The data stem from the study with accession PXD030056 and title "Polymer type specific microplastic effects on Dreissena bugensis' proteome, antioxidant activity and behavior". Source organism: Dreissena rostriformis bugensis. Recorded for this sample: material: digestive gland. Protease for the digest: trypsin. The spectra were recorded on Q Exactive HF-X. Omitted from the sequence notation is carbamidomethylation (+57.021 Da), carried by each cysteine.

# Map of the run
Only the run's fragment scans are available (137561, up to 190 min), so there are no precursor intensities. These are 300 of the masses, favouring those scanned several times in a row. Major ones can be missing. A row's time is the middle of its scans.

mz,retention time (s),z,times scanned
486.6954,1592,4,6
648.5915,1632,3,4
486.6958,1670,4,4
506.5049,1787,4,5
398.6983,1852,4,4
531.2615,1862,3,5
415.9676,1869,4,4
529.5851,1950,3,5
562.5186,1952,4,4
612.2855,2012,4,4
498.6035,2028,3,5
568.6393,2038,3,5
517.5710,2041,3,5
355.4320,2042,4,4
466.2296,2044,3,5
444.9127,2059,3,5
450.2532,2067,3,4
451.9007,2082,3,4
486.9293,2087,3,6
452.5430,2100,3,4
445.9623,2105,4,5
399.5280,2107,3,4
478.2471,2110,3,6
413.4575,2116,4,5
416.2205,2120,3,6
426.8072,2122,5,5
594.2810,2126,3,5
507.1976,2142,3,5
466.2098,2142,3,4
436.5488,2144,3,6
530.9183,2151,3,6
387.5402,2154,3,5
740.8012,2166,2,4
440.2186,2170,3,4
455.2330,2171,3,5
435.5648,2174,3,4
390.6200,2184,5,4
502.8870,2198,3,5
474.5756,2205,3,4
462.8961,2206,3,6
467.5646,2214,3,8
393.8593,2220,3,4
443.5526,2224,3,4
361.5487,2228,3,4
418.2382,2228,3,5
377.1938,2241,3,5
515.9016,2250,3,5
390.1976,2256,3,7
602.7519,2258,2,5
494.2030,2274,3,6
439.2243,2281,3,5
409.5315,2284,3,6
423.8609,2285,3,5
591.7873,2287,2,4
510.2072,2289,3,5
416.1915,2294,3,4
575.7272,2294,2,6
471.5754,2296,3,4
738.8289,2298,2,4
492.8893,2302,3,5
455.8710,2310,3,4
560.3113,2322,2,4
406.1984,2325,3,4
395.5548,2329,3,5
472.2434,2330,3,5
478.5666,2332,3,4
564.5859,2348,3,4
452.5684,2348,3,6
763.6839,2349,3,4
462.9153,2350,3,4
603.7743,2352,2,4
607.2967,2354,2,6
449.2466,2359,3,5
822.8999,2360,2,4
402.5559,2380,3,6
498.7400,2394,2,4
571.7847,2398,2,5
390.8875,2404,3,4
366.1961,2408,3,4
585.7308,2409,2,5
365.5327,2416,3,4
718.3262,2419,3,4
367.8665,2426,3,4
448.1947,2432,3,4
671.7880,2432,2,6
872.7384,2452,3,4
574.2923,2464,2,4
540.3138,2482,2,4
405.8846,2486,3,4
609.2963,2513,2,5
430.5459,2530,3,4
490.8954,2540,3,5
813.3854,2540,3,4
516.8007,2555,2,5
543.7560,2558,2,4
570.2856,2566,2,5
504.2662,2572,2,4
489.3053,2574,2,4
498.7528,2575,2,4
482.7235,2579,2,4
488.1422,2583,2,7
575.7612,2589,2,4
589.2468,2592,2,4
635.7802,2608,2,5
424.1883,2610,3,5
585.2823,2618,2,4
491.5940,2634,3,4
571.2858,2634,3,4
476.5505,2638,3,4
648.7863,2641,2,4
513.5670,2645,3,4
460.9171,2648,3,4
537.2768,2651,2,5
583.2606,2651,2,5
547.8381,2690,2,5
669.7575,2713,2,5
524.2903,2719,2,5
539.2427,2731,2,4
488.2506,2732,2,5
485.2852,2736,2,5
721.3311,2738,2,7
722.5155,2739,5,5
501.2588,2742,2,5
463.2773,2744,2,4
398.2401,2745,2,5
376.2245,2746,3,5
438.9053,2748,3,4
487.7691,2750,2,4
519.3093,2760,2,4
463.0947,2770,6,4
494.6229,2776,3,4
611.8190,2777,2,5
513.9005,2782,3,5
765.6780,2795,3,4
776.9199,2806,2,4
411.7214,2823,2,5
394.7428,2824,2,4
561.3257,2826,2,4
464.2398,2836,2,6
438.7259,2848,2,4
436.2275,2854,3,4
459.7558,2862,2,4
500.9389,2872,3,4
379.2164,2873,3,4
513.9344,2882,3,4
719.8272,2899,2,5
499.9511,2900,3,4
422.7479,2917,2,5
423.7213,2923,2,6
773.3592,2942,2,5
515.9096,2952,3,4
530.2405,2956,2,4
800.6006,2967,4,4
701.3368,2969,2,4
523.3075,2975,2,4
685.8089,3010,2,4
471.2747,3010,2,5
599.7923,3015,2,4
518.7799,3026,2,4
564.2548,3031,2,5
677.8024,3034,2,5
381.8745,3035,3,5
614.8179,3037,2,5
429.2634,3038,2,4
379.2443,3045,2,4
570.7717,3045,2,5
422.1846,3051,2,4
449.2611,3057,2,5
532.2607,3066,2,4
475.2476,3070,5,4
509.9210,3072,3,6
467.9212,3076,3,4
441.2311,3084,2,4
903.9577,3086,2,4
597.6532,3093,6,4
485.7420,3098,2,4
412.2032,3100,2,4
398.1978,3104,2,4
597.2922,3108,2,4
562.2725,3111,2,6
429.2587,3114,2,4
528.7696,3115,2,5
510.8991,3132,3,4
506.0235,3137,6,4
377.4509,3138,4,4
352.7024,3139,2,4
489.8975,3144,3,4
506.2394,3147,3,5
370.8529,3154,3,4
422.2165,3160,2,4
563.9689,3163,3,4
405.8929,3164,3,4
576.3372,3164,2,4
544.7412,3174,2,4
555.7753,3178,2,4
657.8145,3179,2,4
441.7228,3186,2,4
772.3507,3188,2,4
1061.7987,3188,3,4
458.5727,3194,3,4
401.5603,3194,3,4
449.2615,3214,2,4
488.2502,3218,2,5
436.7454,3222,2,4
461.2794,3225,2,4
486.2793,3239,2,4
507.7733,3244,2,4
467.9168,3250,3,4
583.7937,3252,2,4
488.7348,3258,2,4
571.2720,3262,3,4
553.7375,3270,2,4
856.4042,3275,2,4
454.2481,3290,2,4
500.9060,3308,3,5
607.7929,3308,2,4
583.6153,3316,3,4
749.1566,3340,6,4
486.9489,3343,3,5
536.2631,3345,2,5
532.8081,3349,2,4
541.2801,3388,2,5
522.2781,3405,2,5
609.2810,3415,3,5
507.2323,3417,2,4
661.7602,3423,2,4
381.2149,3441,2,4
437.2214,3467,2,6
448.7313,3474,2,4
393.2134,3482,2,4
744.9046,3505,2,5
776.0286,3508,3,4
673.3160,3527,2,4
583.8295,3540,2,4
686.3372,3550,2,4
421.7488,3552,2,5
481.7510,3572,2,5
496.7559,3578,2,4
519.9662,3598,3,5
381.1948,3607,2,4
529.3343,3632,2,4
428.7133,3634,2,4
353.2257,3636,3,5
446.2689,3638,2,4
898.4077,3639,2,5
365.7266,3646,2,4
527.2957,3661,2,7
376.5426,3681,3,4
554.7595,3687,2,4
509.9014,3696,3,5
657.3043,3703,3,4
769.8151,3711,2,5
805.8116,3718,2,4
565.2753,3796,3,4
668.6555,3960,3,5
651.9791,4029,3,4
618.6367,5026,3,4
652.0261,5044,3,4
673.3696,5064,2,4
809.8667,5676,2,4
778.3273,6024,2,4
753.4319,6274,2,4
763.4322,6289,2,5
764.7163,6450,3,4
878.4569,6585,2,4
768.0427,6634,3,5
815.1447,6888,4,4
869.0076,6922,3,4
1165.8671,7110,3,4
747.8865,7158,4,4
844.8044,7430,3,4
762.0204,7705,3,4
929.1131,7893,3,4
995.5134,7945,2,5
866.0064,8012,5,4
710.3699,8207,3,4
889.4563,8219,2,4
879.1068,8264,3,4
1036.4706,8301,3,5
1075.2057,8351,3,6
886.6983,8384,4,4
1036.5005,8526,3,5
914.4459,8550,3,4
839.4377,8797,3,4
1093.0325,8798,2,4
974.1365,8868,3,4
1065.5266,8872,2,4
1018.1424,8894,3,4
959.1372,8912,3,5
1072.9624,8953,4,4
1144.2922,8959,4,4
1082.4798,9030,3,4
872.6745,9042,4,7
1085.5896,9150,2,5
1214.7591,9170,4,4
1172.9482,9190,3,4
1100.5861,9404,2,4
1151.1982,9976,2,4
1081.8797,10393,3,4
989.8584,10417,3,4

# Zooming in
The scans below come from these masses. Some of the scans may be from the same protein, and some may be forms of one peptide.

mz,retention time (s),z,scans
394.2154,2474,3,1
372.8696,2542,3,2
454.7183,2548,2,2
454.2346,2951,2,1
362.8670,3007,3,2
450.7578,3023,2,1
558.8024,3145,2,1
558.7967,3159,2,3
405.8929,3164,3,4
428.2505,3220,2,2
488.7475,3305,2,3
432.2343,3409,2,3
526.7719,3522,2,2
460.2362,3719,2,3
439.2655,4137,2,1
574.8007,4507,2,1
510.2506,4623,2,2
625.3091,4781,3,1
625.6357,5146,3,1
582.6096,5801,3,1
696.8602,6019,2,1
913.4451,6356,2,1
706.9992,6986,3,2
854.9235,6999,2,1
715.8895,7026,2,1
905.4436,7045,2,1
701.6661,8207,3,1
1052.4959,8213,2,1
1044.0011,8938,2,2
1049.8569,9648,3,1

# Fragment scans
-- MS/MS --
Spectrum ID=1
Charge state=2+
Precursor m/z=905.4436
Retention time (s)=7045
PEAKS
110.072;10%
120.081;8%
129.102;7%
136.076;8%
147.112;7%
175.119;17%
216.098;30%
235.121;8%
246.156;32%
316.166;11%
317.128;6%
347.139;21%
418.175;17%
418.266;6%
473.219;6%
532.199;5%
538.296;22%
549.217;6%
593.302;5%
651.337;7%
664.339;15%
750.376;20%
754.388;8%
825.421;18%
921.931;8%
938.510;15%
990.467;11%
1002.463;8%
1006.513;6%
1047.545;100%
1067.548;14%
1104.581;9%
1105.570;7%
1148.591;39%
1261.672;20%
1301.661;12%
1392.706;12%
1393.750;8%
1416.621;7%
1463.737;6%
Best match: TNMAMLTPSIPDYTVR
Estimated probability: 99%
Other candidates: nothing close
Fragment matches:
- y9, 1047.545
- y10, 1148.591
- b2, 216.098
- y4, 538.296
- b3, 347.139
- y11, 1261.672
- y6, 750.376
- y1, 175.119
- b4, 418.175
- y12, 1392.706
- AML internal, 316.166
- immonium Y, 136.076
- NMA internal, 317.128
- y13, 1463.737
- b5, 549.217
Apparently also in the isolation window: AAIHAEAPPFVEM(+15.99)SVQQEVLETGIK/3 at m/z 904.13, with y1 147.112, y4 418.266, b6 593.302, b7 664.339, b11 1104.581

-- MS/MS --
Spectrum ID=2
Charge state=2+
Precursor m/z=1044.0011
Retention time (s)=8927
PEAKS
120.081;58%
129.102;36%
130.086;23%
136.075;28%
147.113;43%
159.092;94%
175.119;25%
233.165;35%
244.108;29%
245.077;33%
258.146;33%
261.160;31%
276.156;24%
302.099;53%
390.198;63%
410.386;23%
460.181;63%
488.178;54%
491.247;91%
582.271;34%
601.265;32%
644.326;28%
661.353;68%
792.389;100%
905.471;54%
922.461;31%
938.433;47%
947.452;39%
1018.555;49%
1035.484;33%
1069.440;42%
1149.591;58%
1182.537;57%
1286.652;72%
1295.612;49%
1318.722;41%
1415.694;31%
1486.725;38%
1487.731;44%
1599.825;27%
Best match: DEGWLAEHMLIMGLTNEK
Estimated probability: 99%
Other candidates: nothing close
Fragment matches:
- y7, 792.389
- immonium W, 159.092
- y4, 491.247
- y11, 1286.652
- y6, 661.353
- a4, 460.181
- y3, 390.198
- y10, 1149.591
- b10, 1182.537
- b4, 488.178
- y8, 905.471
- b3, 302.099
- y9, 1018.555
- b11, 1295.612
- y13 iso1, 1487.731
- y1, 147.113
- b9, 1069.440
- y13, 1486.725
- y1-18, 129.102
- precursor-17^2, 1035.484
- y2-18, 258.146
- b2, 245.077
- b5, 601.265
- y12, 1415.694
- GW internal, 244.108
- y6-17, 644.326
- y14, 1599.825
- y2, 276.156
- y1-17, 130.086

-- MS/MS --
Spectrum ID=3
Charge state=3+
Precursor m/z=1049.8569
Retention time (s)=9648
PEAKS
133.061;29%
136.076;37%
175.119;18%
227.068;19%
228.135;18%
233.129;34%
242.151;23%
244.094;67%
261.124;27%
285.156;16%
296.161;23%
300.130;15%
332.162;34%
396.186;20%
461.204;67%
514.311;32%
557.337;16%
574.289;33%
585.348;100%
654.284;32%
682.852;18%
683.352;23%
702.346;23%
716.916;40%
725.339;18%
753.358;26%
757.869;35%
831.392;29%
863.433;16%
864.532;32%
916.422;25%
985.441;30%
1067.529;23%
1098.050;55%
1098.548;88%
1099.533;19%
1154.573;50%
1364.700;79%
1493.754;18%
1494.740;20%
Best match: NGQLRAINPEAGFFGVAPGTSMKTNPNAMR at M+1
Estimated probability: 30%
Other candidates: nothing close
Fragment matches:
- b11-17^2, 574.289
- y6, 702.346
- b4-17, 396.186
- b22-18^2, 1099.533
- y1, 175.119
- b17-17^2, 863.433
- b5^2, 285.156
- b3, 300.130

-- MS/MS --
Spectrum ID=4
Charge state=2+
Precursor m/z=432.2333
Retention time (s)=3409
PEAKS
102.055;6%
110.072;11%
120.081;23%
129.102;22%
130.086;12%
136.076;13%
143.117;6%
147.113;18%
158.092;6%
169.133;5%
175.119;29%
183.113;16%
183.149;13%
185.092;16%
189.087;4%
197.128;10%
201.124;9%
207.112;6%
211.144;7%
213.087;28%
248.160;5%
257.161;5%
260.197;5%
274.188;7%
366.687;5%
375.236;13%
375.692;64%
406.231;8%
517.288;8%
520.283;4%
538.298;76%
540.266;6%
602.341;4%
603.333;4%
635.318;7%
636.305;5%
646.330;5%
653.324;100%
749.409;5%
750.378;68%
Compared with scan 1, this peptide measures about 946.42 Da lighter. Recurring here: that scan's y1, y4 and y6.
Best match: IPDYTVR
Estimated probability: 99%
Other candidates: nothing close
Fragment matches:
- y5, 653.324
- y4, 538.298
- y6, 750.378
- y6^2, 375.692
- y1, 175.119
- PD internal, 213.087
- TV-18 internal, 183.113
- PD-28 internal, 185.092
- a2, 183.149
- y3, 375.236
- immonium Y, 136.076
- TV internal, 201.124
- b2, 211.144
- y2, 274.188
- y5-18, 635.318
- y1-17, 158.092
- y2-17, 257.161
- y6-18^2, 366.687
- y4-18, 520.283

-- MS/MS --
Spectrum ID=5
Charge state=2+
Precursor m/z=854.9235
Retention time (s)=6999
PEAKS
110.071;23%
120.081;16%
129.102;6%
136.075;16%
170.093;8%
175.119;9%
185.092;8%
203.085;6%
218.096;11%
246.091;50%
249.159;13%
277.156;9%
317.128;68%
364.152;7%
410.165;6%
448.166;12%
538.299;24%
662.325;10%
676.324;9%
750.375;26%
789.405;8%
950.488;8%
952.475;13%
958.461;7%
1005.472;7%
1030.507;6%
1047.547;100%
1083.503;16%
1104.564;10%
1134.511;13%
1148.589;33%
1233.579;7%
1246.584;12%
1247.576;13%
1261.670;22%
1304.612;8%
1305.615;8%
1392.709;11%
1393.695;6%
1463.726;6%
Relative to scan 1, the neutral mass is about 101.04 Da lighter. Shared peaks include scan 1's y1, y4, y6, y9, y10, y11 and y12. Shifted by that mass: scan 1's b3 to 246.091 (b2 here), b4 to 317.128 (b3 here), b5 to 448.166 (b4 here).
Best match: NMAMLTPSIPDYTVR
Estimated probability: 99%
Other candidates: nothing close
Fragment matches:
- y9, 1047.547
- b3, 317.128
- b2, 246.091
- y10, 1148.589
- y6, 750.375
- y4, 538.299
- y11, 1261.670
- immonium Y, 136.075
- b4, 448.166
- a2, 218.096
- y12, 1392.709
- y1, 175.119
- PS internal, 185.092
- y8, 950.488
- MA internal, 203.085
- y9-17, 1030.507

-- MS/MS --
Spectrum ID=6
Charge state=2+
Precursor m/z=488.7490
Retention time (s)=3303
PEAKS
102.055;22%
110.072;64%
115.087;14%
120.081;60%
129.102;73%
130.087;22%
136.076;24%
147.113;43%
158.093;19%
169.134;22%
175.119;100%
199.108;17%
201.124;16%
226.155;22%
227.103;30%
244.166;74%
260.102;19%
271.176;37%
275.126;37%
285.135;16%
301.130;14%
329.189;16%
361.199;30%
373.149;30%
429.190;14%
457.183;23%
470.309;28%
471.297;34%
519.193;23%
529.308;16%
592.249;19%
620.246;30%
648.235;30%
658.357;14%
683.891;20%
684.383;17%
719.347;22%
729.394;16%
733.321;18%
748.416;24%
Best match: GDFHYLPK
Estimated probability: 99%
Other candidates: nothing close
Fragment matches:
- y2, 244.166
- y1-18, 129.102
- immonium H, 110.072
- immonium F, 120.081
- y1, 147.113
- b5, 620.246
- immonium Y, 136.076
- b4, 457.183
- y1-17, 130.087
- y2-18, 226.155
- a5, 592.249
- y5^2, 329.189
- a4, 429.190
Apparently also in the isolation window: HHEDEPVPEIRPISAAEERPK/5 at m/z 488.05, with b2 275.126, b4 519.193, y4 529.308, b5 648.235, y5 658.357, y6 729.394

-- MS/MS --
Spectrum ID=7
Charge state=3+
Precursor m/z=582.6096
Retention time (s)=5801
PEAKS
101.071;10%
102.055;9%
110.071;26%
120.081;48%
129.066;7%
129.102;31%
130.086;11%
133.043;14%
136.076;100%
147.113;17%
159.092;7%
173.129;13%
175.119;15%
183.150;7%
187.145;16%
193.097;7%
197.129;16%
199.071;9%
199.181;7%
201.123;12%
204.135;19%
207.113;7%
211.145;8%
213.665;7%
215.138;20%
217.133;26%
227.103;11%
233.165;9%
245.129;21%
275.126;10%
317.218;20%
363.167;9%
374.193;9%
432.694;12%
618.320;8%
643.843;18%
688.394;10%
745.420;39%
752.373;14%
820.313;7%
Best match: EICSFGSGYGGNSILGK
Estimated probability: 70%
Other candidates: EICSFGSGYGGNSLLGK (20%)
Fragment matches (best match):
- immonium Y, 136.076
- immonium F, 120.081
- y8, 745.420
- y1-18, 129.102
- y3, 317.218
- a2, 215.138
- y2, 204.135
- y1, 147.113
- immonium C(cam), 133.043
- SI-28 internal, 173.129
- SI internal, 201.123
- y1-17, 130.086
- y7, 688.394
- a1, 102.055

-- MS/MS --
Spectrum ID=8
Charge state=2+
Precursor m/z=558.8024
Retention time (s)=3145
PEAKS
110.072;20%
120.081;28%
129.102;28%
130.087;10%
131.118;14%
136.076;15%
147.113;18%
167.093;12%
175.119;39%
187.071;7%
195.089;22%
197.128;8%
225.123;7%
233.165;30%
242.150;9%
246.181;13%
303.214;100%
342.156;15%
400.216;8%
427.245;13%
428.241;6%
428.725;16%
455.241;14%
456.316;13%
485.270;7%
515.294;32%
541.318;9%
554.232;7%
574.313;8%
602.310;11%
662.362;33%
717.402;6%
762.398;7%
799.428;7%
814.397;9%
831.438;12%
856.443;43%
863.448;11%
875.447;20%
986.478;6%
Best match: FIGHFPDKR
Estimated probability: 99%
Other candidates: nothing close
Fragment matches:
- y2, 303.214
- y7, 856.443
- y1, 175.119
- y5, 662.362
- y4, 515.294
- a2, 233.165
- immonium F, 120.081
- GH internal, 195.089
- immonium H, 110.072
- y7^2, 428.725
- GHF internal, 342.156
- b4, 455.241
- a4, 427.245
- GH-28 internal, 167.093
- b5, 602.310
- b7, 814.397
- y6^2, 400.216
- a5, 574.313
- y6, 799.428
- y8^2, 485.270

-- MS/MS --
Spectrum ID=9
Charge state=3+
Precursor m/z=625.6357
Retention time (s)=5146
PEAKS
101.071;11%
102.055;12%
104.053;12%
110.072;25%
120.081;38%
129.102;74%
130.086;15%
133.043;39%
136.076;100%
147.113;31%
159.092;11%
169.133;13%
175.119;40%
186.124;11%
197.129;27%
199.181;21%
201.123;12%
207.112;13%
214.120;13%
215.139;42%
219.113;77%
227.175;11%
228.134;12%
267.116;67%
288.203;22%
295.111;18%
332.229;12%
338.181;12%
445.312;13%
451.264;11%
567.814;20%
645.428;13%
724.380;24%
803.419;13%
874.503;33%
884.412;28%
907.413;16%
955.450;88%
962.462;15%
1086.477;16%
Best match: EICSFGSGYGGN(+0.98)SILGKK
Estimated probability: 45%
Other candidates: EICSFGSGYGGN(+0.98)SLLGKK (45%)
Fragment matches (best match):
- immonium Y, 136.076
- y1-18, 129.102
- a2, 215.139
- immonium C(cam), 133.043
- immonium F, 120.081
- y9, 874.503
- y1, 147.113
- y1-17, 130.086
- y6, 645.428
- y4, 445.312
- a1, 102.055
- y3, 332.229

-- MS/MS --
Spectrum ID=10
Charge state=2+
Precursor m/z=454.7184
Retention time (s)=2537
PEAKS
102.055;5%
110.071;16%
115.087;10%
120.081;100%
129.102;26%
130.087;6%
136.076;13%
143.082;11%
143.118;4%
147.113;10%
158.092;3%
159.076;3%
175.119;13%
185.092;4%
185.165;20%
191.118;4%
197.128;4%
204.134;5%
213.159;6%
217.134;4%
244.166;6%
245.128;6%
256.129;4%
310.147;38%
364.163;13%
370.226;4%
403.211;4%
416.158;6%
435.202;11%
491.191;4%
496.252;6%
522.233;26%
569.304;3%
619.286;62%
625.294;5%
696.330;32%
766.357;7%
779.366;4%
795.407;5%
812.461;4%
Best match: AAFPSACGK
Estimated probability: 99%
Other candidates: nothing close
Fragment matches:
- immonium F, 120.081
- y6, 619.286
- y6^2, 310.147
- y5, 522.233
- y1-18, 129.102
- y3, 364.163
- y4, 435.202
- b2, 143.082
- y1, 147.113
- a2, 115.087
- y7, 766.357
- FP internal, 245.128
- y1-17, 130.087
- PSAC internal, 416.158
- y2, 204.134
- FP-28 internal, 217.134
- PS internal, 185.092
- PSA internal, 256.129
- SA internal, 159.076

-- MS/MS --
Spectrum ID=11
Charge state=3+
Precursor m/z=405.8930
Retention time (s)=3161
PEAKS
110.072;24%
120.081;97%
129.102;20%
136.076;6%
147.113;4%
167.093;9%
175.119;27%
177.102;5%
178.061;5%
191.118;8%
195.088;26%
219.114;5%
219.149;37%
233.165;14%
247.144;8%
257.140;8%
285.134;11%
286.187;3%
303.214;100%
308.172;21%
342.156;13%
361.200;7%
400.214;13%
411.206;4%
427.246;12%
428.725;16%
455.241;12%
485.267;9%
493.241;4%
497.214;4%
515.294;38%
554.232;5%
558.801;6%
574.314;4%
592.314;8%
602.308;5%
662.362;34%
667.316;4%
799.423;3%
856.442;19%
Compared with scan 8, this peptide measures about 99.07 Da heavier. The peaks in common include that scan's y2, y4, y5, y6, y6^2, y7, y7^2 and y8^2.
Best match: VFIGHFPDKR
Estimated probability: 99%
Other candidates: nothing close
Fragment matches:
- y2, 303.214
- immonium F, 120.081
- y4, 515.294
- a2, 219.149
- y5, 662.362
- y1, 175.119
- GH internal, 195.088
- immonium H, 110.072
- IGH internal, 308.172
- y7, 856.442
- y7^2, 428.725
- GHF internal, 342.156
- y6^2, 400.214
- FIGH internal, 455.241
- HF internal, 285.134
- y8^2, 485.267
- GH-28 internal, 167.093
- HF-28 internal, 257.140
- b2, 247.144
- y9^2, 558.801
- HFPD internal, 497.214
- y2-17, 286.187
- y6, 799.423

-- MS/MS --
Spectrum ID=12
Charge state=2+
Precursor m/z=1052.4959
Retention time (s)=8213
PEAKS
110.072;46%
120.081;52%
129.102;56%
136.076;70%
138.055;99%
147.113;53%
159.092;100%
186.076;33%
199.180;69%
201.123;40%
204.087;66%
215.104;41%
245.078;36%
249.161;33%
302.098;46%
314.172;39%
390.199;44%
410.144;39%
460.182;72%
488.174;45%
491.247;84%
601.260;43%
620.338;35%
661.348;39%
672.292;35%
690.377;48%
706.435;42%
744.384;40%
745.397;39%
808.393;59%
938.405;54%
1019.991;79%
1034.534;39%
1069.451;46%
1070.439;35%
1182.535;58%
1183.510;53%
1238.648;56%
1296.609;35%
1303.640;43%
Best match: DEGWLAEHMLIM(+15.99)GLTNEK at M+1
Estimated probability: 99%
Other candidates: nothing close
Fragment matches:
- immonium W, 159.092
- y4, 491.247
- a4, 460.182
- y7, 808.393
- b10, 1182.535
- y1-18, 129.102
- b8, 938.405
- y1, 147.113
- immonium H, 110.072
- b3, 302.098
- b9, 1069.451
- b4, 488.174
- y3, 390.199
- b5, 601.260
- y7-64, 744.384
- y6, 661.348
- LAE internal, 314.172
- b2, 245.078
- b6, 672.292

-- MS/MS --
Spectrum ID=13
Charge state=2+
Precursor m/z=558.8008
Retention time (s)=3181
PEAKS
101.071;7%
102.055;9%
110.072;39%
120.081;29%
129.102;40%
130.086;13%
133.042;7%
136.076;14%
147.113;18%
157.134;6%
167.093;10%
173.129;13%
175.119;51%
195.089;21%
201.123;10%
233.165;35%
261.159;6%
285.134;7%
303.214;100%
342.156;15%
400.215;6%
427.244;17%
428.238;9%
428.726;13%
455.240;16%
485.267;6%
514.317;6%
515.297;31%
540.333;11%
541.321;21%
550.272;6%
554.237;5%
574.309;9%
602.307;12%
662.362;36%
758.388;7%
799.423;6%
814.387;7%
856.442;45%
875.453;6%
The same precursor as scan 8. The peaks in common include that scan's y2, y4, y5, y6, y6^2, y7, y7^2 and y8^2.
Best match: FIGHFPDKR
Estimated probability: 99%
Other candidates: nothing close
Fragment matches:
- y2, 303.214
- y1, 175.119
- y7, 856.442
- immonium H, 110.072
- y5, 662.362
- a2, 233.165
- y4, 515.297
- immonium F, 120.081
- GH internal, 195.089
- a4, 427.244
- b4, 455.240
- GHF internal, 342.156
- y7^2, 428.726
- b5, 602.307
- GH-28 internal, 167.093
- HF internal, 285.134
- b7, 814.387
- b2, 261.159
- y6^2, 400.215
- y6, 799.423
- y8^2, 485.267

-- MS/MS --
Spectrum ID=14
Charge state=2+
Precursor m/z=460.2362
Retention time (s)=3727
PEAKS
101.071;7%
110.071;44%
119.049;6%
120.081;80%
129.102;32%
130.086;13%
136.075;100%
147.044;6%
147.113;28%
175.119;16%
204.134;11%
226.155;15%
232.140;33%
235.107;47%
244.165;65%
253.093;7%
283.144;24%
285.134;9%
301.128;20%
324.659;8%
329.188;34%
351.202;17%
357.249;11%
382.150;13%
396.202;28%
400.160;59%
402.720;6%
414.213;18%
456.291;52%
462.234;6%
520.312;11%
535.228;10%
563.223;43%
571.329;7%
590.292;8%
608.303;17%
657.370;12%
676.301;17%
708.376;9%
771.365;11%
Relative to scan 6, this peptide measures about 57.03 Da lighter. Recurring here: scan 6's y1, y2 and y5^2. Moved by the same mass: scan 6's b4 to 400.160 (b3 here), b5 to 563.223 (b4 here).
Best match: DFHYLPK
Estimated probability: 99%
Other candidates: nothing close
Fragment matches:
- immonium Y, 136.075
- immonium F, 120.081
- y2, 244.165
- b3, 400.160
- a2, 235.107
- immonium H, 110.071
- b4, 563.223
- y5^2, 329.188
- y1-18, 129.102
- y1, 147.113
- HY internal, 301.128
- HYL internal, 414.213
- b5, 676.301
- y2-18, 226.155
- b3-18, 382.150
- y1-17, 130.086
- y5, 657.370
- y4, 520.312
- y3, 357.249
- a4, 535.228
- FH internal, 285.134
- y6^2, 402.720

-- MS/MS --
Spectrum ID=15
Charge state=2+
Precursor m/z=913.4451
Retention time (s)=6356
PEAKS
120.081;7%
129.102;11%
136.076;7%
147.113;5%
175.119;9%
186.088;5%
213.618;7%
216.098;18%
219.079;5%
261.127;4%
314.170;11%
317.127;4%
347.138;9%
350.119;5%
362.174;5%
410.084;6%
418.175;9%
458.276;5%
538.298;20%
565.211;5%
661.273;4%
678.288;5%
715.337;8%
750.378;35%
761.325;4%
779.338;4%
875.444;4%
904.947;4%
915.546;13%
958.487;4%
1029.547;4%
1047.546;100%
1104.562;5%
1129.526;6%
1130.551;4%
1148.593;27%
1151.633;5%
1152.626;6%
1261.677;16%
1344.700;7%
Compared with scan 1, the neutral mass is about 16.00 Da heavier. The peaks in common include scan 1's b3, b4, y1, y4, y6, y9, y10 and y11. Shifted by that mass: that scan's b5 to 565.211.
Best match: TNMAM(+15.99)LTPSIPDYTVR
Estimated probability: 99%
Other candidates: nothing close
Fragment matches:
- y9, 1047.546
- y6, 750.378
- y10, 1148.593
- y4, 538.298
- b2, 216.098
- y11, 1261.677
- b4, 418.175
- b3, 347.138
- y1, 175.119
- immonium Y, 136.076
- b5, 565.211
- AM(+15.99) internal, 219.079
- M(+15.99)LT internal, 362.174
- b6, 678.288
- MAM(+15.99) internal, 350.119
- b7-18, 761.325
- M(+15.99)L internal, 261.127
- b7, 779.338
- NMA internal, 317.127
- b6-17, 661.273

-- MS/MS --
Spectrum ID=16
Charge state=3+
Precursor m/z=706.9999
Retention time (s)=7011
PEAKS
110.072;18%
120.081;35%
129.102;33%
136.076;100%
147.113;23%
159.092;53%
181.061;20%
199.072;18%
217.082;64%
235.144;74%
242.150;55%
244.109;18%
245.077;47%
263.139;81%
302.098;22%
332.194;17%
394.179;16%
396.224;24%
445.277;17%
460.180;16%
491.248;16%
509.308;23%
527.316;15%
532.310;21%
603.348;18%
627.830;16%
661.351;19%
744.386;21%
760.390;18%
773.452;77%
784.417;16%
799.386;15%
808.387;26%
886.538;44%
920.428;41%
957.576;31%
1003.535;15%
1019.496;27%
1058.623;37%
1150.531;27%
Relative to scan 2, this peptide measures about 31.99 Da heavier. Recurring here: scan 2's b2, b3, y1, y4 and y6.
Best match: DEGWLAEHM(+15.99)LIM(+15.99)GLTNEK
Estimated probability: 90%
Other candidates: nothing close
Fragment matches:
- a2, 217.082
- immonium W, 159.092
- b2, 245.077
- y1-18, 129.102
- y7, 808.387
- y1, 147.113
- b3, 302.098
- y7-64, 744.386
- y6, 661.351
- immonium H, 110.072
- y4, 491.248
Apparently also in the isolation window: VYMVCEWLQGK/2 at m/z 706.84, with b2 263.139, y3 332.194, b3 394.179, y4 445.277, y7 920.428, y8 1019.496, y9 1150.531

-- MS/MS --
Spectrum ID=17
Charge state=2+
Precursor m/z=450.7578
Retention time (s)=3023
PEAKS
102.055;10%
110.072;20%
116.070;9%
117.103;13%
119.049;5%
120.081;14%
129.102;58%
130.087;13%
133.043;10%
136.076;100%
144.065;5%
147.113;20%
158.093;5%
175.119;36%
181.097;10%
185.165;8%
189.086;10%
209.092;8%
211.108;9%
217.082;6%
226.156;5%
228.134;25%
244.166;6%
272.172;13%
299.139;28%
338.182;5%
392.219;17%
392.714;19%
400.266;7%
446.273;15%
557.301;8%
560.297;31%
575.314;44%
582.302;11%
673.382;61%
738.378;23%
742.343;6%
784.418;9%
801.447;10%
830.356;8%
Best match: VQICKPR
Estimated probability: 99%
Other candidates: nothing close
Fragment matches:
- y5, 673.382
- y1, 175.119
- y4, 560.297
- b2, 228.134
- y6-17^2, 392.714
- y2, 272.172
- immonium C(cam), 133.043
- y6, 801.447
- y6-17, 784.418
- b2-17, 211.108
- y3, 400.266
- y1-17, 158.093

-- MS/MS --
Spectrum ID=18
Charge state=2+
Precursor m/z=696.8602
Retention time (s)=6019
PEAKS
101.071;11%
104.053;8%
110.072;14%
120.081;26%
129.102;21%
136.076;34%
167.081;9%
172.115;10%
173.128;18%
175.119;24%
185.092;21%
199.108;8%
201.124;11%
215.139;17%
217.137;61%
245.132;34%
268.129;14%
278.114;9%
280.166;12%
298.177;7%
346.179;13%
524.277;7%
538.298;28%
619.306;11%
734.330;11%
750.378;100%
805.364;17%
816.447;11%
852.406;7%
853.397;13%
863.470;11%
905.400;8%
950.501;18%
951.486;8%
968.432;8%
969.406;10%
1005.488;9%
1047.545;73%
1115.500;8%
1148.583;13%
Compared with scan 5, this peptide measures about 316.13 Da lighter. The peaks in common include that scan's y1, y4, y6, y8 and y9.
Best match: MLTPSIPDYTVR
Estimated probability: 99%
Other candidates: nothing close
Fragment matches:
- y6, 750.378
- y9, 1047.545
- a2, 217.137
- b2, 245.132
- immonium Y, 136.076
- y4, 538.298
- y1, 175.119
- PS internal, 185.092
- y8, 950.501
- SI-28 internal, 173.128
- LT internal, 215.139
- b3, 346.179
- PSI-18 internal, 280.166
- y7, 863.470
- SI internal, 201.124
- PS-18 internal, 167.081
- TP internal, 199.108
- immonium M, 104.053
- y9^2, 524.277
- PSI internal, 298.177

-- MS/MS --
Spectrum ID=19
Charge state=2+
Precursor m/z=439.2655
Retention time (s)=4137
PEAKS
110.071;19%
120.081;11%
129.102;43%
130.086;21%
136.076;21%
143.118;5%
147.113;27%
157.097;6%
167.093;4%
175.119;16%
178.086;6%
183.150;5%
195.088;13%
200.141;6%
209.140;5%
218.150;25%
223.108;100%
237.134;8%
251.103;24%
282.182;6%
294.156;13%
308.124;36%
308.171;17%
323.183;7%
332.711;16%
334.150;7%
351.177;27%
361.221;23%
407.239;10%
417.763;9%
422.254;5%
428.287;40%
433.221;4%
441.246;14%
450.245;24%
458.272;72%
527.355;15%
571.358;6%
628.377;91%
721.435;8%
Best match: (+43.01)-LGHVPIAK
Estimated probability: 85%
Other candidates: nothing close
Fragment matches:
- a1, 129.102
- y4, 428.287
- y1, 147.113
- b3, 351.177
- y2, 218.150
- b4, 450.245
- y7^2, 361.221
- y1-17, 130.086
- immonium H, 110.071
- y6^2, 332.711
- y5, 527.355
- GHV internal, 294.156
- y7, 721.435
- a3, 323.183
- b1, 157.097
- y2-18, 200.141
- PIA internal, 282.182
- a4, 422.254

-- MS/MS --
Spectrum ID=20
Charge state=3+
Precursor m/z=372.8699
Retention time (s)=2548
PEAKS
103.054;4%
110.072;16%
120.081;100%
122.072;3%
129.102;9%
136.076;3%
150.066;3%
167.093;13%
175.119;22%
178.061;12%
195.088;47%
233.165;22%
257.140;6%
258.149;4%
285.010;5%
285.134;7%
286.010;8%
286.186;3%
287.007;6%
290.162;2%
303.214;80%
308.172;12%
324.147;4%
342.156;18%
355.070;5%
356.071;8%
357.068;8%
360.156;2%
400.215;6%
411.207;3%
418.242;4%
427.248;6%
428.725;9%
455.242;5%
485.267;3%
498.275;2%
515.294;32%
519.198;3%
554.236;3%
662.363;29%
Same neutral mass as scan 13, in a different charge state, but 11 min earlier. The peaks in common include that scan's b4, y1, y2, y4, y5, y6^2, y7^2 and y8^2.
Best match: FIGHFPDKR
Estimated probability: 99%
Other candidates: nothing close
Fragment matches:
- immonium F, 120.081
- y2, 303.214
- GH internal, 195.088
- y4, 515.294
- y5, 662.363
- a2, 233.165
- y1, 175.119
- GHF internal, 342.156
- immonium H, 110.072
- GH-28 internal, 167.093
- IGH internal, 308.172
- y7^2, 428.725
- HF internal, 285.134
- a4, 427.248
- y6^2, 400.215
- HF-28 internal, 257.140
- b4, 455.242
- y3, 418.242
- y4^2, 258.149
- y8^2, 485.267
- y2-17, 286.186
- FPD internal, 360.156

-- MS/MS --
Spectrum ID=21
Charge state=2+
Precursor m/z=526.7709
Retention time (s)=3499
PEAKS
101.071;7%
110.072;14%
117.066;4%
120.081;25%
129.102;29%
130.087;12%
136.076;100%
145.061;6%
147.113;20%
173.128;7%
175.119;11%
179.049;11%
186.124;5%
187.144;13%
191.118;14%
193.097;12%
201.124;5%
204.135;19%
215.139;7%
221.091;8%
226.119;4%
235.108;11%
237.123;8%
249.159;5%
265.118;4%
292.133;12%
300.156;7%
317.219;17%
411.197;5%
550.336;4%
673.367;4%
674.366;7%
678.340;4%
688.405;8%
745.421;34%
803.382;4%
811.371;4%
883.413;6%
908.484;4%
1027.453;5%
Best match: SGYGGNSILGK
Estimated probability: 50%
Other candidates: SGYGGNSLLGK (50%)
Fragment matches (best match):
- immonium Y, 136.076
- y8, 745.421
- y1-18, 129.102
- y1, 147.113
- y2, 204.135
- y3, 317.219
- y1-17, 130.087
- GY-28 internal, 193.097
- GY internal, 221.091
- y7, 688.405
- SI-28 internal, 173.128
- b2, 145.061
- y2-18, 186.124
- SI internal, 201.124
- a2, 117.066
- y9, 908.484

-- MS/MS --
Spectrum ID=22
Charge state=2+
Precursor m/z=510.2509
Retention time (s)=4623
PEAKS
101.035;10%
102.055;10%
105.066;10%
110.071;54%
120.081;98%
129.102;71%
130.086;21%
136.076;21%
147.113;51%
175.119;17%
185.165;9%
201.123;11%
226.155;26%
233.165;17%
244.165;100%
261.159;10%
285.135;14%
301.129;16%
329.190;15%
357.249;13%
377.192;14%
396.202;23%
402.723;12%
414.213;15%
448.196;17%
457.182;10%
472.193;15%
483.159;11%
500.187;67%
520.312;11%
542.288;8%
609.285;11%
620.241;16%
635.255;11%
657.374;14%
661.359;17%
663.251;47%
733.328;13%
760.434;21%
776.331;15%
Compared with scan 6, the neutral mass is about 43.00 Da heavier. The peaks in common include that scan's y1, y2 and y5^2. Shifted by that mass: that scan's b4 to 500.187, b5 to 663.251.
Best match: (+43.01)-GDFHYLPK
Estimated probability: 85%
Other candidates: nothing close
Fragment matches:
- y2, 244.165
- immonium F, 120.081
- y1-18, 129.102
- b4, 500.187
- immonium H, 110.071
- y1, 147.113
- b5, 663.251
- y2-18, 226.155
- y1-17, 130.086
- immonium Y, 136.076
- FHY internal, 448.196
- HY internal, 301.129
- HYL internal, 414.213
- y5^2, 329.190
- b6, 776.331
- a4, 472.193
- FH internal, 285.135
- y5, 657.374
- y3, 357.249
- y6^2, 402.723
- a5, 635.255
- y4, 520.312
- b1, 101.035

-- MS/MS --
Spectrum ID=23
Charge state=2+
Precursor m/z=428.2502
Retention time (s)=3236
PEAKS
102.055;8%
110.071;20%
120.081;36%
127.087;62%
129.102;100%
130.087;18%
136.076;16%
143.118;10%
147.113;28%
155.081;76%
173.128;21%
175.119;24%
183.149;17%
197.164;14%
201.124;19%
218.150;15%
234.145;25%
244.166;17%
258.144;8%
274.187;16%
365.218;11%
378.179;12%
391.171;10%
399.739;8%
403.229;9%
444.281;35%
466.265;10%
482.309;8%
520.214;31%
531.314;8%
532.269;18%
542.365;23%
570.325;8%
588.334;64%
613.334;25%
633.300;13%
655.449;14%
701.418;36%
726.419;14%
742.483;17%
Best match: GPIGSPLSK
Estimated probability: 99%
Other candidates: nothing close
Fragment matches:
- y1-18, 129.102
- b2, 155.081
- y6, 588.334
- a2, 127.087
- y7, 701.418
- y4, 444.281
- y1, 147.113
- y2, 234.145
- y1-17, 130.087
- y6-18, 570.325
- IGS internal, 258.144
- y5, 531.314
- y8^2, 399.739

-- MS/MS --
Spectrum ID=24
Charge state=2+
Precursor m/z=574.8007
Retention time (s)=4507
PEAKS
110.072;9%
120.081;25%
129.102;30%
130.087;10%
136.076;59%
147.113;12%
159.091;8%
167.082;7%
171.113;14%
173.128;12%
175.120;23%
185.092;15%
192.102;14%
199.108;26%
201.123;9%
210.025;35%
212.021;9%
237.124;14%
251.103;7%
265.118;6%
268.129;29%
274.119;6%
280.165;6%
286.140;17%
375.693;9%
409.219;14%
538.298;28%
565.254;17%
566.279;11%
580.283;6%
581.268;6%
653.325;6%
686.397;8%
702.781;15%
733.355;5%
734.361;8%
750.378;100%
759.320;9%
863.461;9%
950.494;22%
Relative to scan 18, the neutral mass is about 244.12 Da lighter. Shared peaks include that scan's y1, y4, y6, y7 and y8.
Best match: TPSIPDYTVR
Estimated probability: 99%
Other candidates: nothing close
Fragment matches:
- y6, 750.378
- immonium Y, 136.076
- b3-18, 268.129
- y4, 538.298
- b2, 199.108
- y1, 175.120
- y8, 950.494
- b3, 286.140
- PS internal, 185.092
- a2, 171.113
- YT-28 internal, 237.124
- SI-28 internal, 173.128
- y6^2, 375.693
- SI internal, 201.123
- y7, 863.461
- PS-18 internal, 167.082
- y5, 653.325
- YT internal, 265.118
- y6-17, 733.355

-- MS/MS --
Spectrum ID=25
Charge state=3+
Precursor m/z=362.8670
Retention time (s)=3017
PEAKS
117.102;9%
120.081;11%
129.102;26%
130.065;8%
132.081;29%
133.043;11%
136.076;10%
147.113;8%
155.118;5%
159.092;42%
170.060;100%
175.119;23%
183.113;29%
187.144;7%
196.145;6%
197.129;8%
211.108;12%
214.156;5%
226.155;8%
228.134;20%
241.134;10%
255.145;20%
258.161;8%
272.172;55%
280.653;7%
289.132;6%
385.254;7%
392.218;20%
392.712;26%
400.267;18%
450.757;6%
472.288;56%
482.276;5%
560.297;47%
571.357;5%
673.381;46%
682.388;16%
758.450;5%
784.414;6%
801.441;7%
Compared with scan 17, the neutral mass is about 186.08 Da heavier. Shared peaks include that scan's y1, y2, y3, y4, y5 and y6.
Best match: WVQICKPR
Estimated probability: 99%
Other candidates: nothing close
Fragment matches:
- y2, 272.172
- y4, 560.297
- y5, 673.381
- immonium W, 159.092
- y6-17^2, 392.712
- y1, 175.119
- y2-17, 255.145
- VQ internal, 228.134
- y3, 400.267
- immonium C(cam), 133.043
- a2, 258.161
- KP internal, 226.155
- y4^2, 280.653
- y6, 801.441
- y7^2, 450.757
- y6-17, 784.414
- CK internal, 289.132

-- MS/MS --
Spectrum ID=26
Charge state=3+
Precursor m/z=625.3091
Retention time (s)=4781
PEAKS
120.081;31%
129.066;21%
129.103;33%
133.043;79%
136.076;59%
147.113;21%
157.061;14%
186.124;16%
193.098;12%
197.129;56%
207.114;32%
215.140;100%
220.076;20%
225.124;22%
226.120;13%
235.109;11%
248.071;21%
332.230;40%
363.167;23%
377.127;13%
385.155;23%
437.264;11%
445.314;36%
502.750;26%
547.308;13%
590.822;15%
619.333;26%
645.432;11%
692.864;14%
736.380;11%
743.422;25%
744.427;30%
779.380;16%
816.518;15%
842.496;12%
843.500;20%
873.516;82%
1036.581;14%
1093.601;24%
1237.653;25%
Best match: EICSFGSGYGGNSILGKK
Estimated probability: 80%
Other candidates: EICSFGSGYGGNSLLGKK (20%)
Fragment matches (best match):
- a2, 215.140
- y9, 873.516
- immonium C(cam), 133.043
- immonium Y, 136.076
- y3, 332.230
- y4, 445.314
- y1-18, 129.103
- SF-28 internal, 207.114
- immonium F, 120.081
- y13^2, 619.333
- y13, 1237.653
- y11, 1093.601
- b3-18, 385.155
- b2-18, 225.124
- CS internal, 248.071
- y1, 147.113
- CS-28 internal, 220.076
- GK internal, 186.124
- y12^2, 590.822
- y14^2, 692.864
- y10, 1036.581
- y11^2, 547.308
- SF internal, 235.109
- y6, 645.432
- y9^2, 437.264
- y15^2, 736.380

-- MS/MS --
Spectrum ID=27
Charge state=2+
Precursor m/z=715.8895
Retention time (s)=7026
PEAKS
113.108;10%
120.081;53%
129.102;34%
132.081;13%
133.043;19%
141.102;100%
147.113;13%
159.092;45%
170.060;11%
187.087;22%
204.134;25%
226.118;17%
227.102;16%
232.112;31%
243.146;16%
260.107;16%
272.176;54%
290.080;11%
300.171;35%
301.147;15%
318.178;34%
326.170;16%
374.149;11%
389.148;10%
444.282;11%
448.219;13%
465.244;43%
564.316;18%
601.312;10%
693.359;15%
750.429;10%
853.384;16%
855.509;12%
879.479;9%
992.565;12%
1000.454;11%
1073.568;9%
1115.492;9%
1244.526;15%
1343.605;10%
Best match: IPFSMGPIGSPLSK
Estimated probability: 55%
Other candidates: nothing close
Fragment matches:
- immonium F, 120.081
- y1-18, 129.102
- y1, 147.113
- y9, 855.509
- y4, 444.282
- y11, 1073.568

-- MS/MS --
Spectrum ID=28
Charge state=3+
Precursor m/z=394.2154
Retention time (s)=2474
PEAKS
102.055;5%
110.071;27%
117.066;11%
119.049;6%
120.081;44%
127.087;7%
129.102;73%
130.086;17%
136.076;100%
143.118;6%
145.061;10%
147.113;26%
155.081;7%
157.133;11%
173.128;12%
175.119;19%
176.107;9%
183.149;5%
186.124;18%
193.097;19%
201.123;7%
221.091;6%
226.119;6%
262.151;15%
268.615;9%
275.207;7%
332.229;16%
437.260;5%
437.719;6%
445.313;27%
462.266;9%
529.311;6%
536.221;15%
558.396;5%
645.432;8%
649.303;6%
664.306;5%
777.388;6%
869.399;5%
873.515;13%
Best match: SGYGGNSILGKK
Estimated probability: 50%
Other candidates: SGYGGNSLLGKK (50%)
Fragment matches (best match):
- immonium Y, 136.076
- y1-18, 129.102
- y4, 445.313
- y1, 147.113
- GY-28 internal, 193.097
- GK internal, 186.124
- y1-17, 130.086
- y3, 332.229
- y9, 873.515
- SI-28 internal, 173.128
- a2, 117.066
- b2, 145.061
- y6, 645.432
- SI internal, 201.123
- y2, 275.207
- GY internal, 221.091
- y9^2, 437.260
- y5, 558.396

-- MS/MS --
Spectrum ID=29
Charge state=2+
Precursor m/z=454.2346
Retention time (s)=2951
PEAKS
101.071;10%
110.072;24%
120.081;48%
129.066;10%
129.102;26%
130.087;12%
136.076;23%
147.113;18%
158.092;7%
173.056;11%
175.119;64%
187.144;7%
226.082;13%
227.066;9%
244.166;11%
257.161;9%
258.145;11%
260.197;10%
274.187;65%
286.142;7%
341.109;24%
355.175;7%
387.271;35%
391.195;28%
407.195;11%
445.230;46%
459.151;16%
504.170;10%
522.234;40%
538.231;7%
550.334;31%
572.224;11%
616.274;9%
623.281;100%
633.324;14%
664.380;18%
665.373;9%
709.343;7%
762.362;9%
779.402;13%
Best match: QDNYIVR
Estimated probability: 99%
Other candidates: nothing close
Fragment matches:
- y2, 274.187
- y1, 175.119
- precursor-18^2, 445.230
- y3, 387.271
- y4, 550.334
- NYI internal, 391.195
- b3-17, 341.109
- immonium Y, 136.076
- y5, 664.380
- y6, 779.402
- b2-18, 226.082
- b4-17, 504.170
- a1, 101.071
- b5-18, 616.274
- y2-17, 257.161
- b2-17, 227.066
- y1-17, 158.092

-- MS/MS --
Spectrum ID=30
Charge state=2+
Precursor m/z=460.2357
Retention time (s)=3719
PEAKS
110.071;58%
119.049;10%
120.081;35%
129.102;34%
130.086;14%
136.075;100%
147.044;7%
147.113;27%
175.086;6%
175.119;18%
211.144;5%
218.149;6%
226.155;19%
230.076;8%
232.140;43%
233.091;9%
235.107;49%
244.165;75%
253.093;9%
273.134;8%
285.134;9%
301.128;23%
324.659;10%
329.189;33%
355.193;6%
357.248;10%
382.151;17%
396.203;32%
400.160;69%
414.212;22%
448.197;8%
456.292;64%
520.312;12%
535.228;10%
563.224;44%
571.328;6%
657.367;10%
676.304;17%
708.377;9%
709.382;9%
The same precursor as scan 14 and at about the same time. Recurring here: that scan's b4, b5, y1, y2, y3, y4, y5 and y5^2.
Best match: DFHYLPK
Estimated probability: 99%
Other candidates: nothing close
Fragment matches:
- immonium Y, 136.075
- y2, 244.165
- b3, 400.160
- immonium H, 110.071
- a2, 235.107
- b4, 563.224
- immonium F, 120.081
- y1-18, 129.102
- y5^2, 329.189
- y1, 147.113
- HY internal, 301.128
- HYL internal, 414.212
- y2-18, 226.155
- b3-18, 382.151
- b5, 676.304
- y1-17, 130.086
- y4, 520.312
- y5, 657.367
- y3, 357.248
- a4, 535.228
- FH internal, 285.134
- FHY internal, 448.197
- HY-28 internal, 273.134
- LP internal, 211.144

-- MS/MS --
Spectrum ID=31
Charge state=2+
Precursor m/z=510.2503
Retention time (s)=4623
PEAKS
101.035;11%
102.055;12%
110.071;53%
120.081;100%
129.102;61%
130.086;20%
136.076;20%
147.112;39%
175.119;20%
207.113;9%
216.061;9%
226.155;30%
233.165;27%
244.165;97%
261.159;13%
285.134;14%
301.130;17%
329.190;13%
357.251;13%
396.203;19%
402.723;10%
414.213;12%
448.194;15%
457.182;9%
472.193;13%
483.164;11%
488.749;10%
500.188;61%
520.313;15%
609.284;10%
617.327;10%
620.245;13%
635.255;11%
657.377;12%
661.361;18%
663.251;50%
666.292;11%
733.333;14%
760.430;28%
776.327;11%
The same precursor as scan 22 and at about the same time. Recurring here: scan 22's b5, y1, y2, y3, y4, y5, y5^2 and y6^2.
Best match: (+43.01)-GDFHYLPK
Estimated probability: 85%
Other candidates: nothing close
Fragment matches:
- immonium F, 120.081
- y2, 244.165
- y1-18, 129.102
- b4, 500.188
- immonium H, 110.071
- b5, 663.251
- y1, 147.112
- y2-18, 226.155
- y1-17, 130.086
- immonium Y, 136.076
- HY internal, 301.130
- FHY internal, 448.194
- y4, 520.313
- FH internal, 285.134
- a4, 472.193
- y3, 357.251
- y5^2, 329.190
- HYL internal, 414.213
- y5, 657.377
- b1, 101.035
- a5, 635.255
- y6^2, 402.723
- b2, 216.061

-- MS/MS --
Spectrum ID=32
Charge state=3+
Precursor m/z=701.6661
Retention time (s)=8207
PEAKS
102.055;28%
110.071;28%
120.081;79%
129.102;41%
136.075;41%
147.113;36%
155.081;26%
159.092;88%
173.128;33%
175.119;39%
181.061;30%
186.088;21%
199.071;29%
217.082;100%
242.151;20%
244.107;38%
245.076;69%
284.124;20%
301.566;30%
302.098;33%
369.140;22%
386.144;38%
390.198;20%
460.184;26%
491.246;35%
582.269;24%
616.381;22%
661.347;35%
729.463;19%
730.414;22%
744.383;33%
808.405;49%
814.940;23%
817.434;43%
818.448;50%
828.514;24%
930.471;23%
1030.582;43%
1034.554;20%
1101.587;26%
Relative to scan 16, the neutral mass is about 16.00 Da lighter. Recurring here: that scan's b2, b3, y1, y4 and y6.
Best match: DEGWLAEHMLIM(+15.99)GLTNEK
Estimated probability: 85%
Other candidates: nothing close
Fragment matches:
- a2, 217.082
- immonium W, 159.092
- b2, 245.076
- y14^2, 808.405
- y1-18, 129.102
- y1, 147.113
- y4, 491.246
- y6, 661.347
- b3, 302.098
- y7-64, 744.383
- immonium E, 102.055
- immonium H, 110.071
- y9, 1034.554
- y3, 390.198

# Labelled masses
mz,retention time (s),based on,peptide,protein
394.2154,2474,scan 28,SGYGGNSILGKK (I or L uncertain),phosphoenolpyruvate carboxykinase (GTP) (A0A9D4E6I1)
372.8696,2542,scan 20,FIGHFPDKR,phosphoenolpyruvate carboxykinase (GTP) (A0A9D4E6I1)
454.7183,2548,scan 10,AAFPSACGK,phosphoenolpyruvate carboxykinase (GTP) (A0A9D4E6I1)
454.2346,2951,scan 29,QDNYIVR,phosphoenolpyruvate carboxykinase (GTP) (A0A9D4E6I1)
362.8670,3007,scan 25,WVQICKPR,phosphoenolpyruvate carboxykinase (GTP) (A0A9D4E6I1)
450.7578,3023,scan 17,VQICKPR,phosphoenolpyruvate carboxykinase (GTP) (A0A9D4E6I1)
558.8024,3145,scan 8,FIGHFPDKR,phosphoenolpyruvate carboxykinase (GTP) (A0A9D4E6I1)
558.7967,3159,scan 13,FIGHFPDKR,phosphoenolpyruvate carboxykinase (GTP) (A0A9D4E6I1)
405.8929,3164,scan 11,VFIGHFPDKR,phosphoenolpyruvate carboxykinase (GTP) (A0A9D4E6I1)
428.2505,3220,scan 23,GPIGSPLSK,phosphoenolpyruvate carboxykinase (GTP) (A0A9D4E6I1)
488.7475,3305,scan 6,GDFHYLPK,phosphoenolpyruvate carboxykinase (GTP) (A0A9D4E6I1)
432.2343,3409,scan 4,IPDYTVR,phosphoenolpyruvate carboxykinase (GTP) (A0A9D4E6I1)
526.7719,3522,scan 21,SGYGGNSILGK (I or L uncertain),phosphoenolpyruvate carboxykinase (GTP) (A0A9D4E6I1)
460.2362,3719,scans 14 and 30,DFHYLPK,phosphoenolpyruvate carboxykinase (GTP) (A0A9D4E6I1)
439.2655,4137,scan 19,(+43.01)-LGHVPIAK,phosphoenolpyruvate carboxykinase (GTP) (A0A9D4E6I1)
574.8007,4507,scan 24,TPSIPDYTVR,phosphoenolpyruvate carboxykinase (GTP) (A0A9D4E6I1)
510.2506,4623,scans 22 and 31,(+43.01)-GDFHYLPK,phosphoenolpyruvate carboxykinase (GTP) (A0A9D4E6I1)
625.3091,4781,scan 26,EICSFGSGYGGNSILGKK (I or L uncertain),phosphoenolpyruvate carboxykinase (GTP) (A0A9D4E6I1)
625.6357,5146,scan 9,EICSFGSGYGGN(+0.98)SILGKK (I or L uncertain),phosphoenolpyruvate carboxykinase (GTP) (A0A9D4E6I1)
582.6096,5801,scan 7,EICSFGSGYGGNSILGK (I or L uncertain),phosphoenolpyruvate carboxykinase (GTP) (A0A9D4E6I1)
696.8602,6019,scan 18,MLTPSIPDYTVR,phosphoenolpyruvate carboxykinase (GTP) (A0A9D4E6I1)
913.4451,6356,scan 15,TNMAM(+15.99)LTPSIPDYTVR,phosphoenolpyruvate carboxykinase (GTP) (A0A9D4E6I1)
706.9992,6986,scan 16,DEGWLAEHM(+15.99)LIM(+15.99)GLTNEK,phosphoenolpyruvate carboxykinase (GTP) (A0A9D4E6I1)
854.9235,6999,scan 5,NMAMLTPSIPDYTVR,phosphoenolpyruvate carboxykinase (GTP) (A0A9D4E6I1)
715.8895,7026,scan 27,IPFSMGPIGSPLSK (uncertain),"phosphoenolpyruvate carboxykinase (GTP) (A0A9D4E6I1), if the peptide is right"
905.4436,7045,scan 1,TNMAMLTPSIPDYTVR,phosphoenolpyruvate carboxykinase (GTP) (A0A9D4E6I1)
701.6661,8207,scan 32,DEGWLAEHMLIM(+15.99)GLTNEK,phosphoenolpyruvate carboxykinase (GTP) (A0A9D4E6I1)
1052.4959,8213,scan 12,DEGWLAEHMLIM(+15.99)GLTNEK at M+1,phosphoenolpyruvate carboxykinase (GTP) (A0A9D4E6I1)
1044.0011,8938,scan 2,DEGWLAEHMLIMGLTNEK,phosphoenolpyruvate carboxykinase (GTP) (A0A9D4E6I1)
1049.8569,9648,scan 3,NGQLRAINPEAGFFGVAPGTSMKTNPNAMR at M+1 (only a guess),"a variant or close relative of phosphoenolpyruvate carboxykinase (GTP) (A0A9D4E6I1), if the peptide is right"

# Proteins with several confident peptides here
- Scans 1, 2, 4, 5, 6, 7, 8, 9, 10, 11, 12, 13, 14, 15, 16, 17, 18, 19, 20, 21, 22, 23, 24, 25, 26, 28, 29, 30, 31 and 32: 20 peptides of phosphoenolpyruvate carboxykinase (GTP) (DPMN_174514, A0A9D4E6I1, Dreissena polymorpha). These scans cover residues 28-43, 52-59, 91-97, 165-173, 237-264, 277-294 and 303-327 of its 650 residues. Scans 3 and 27 may belong here too.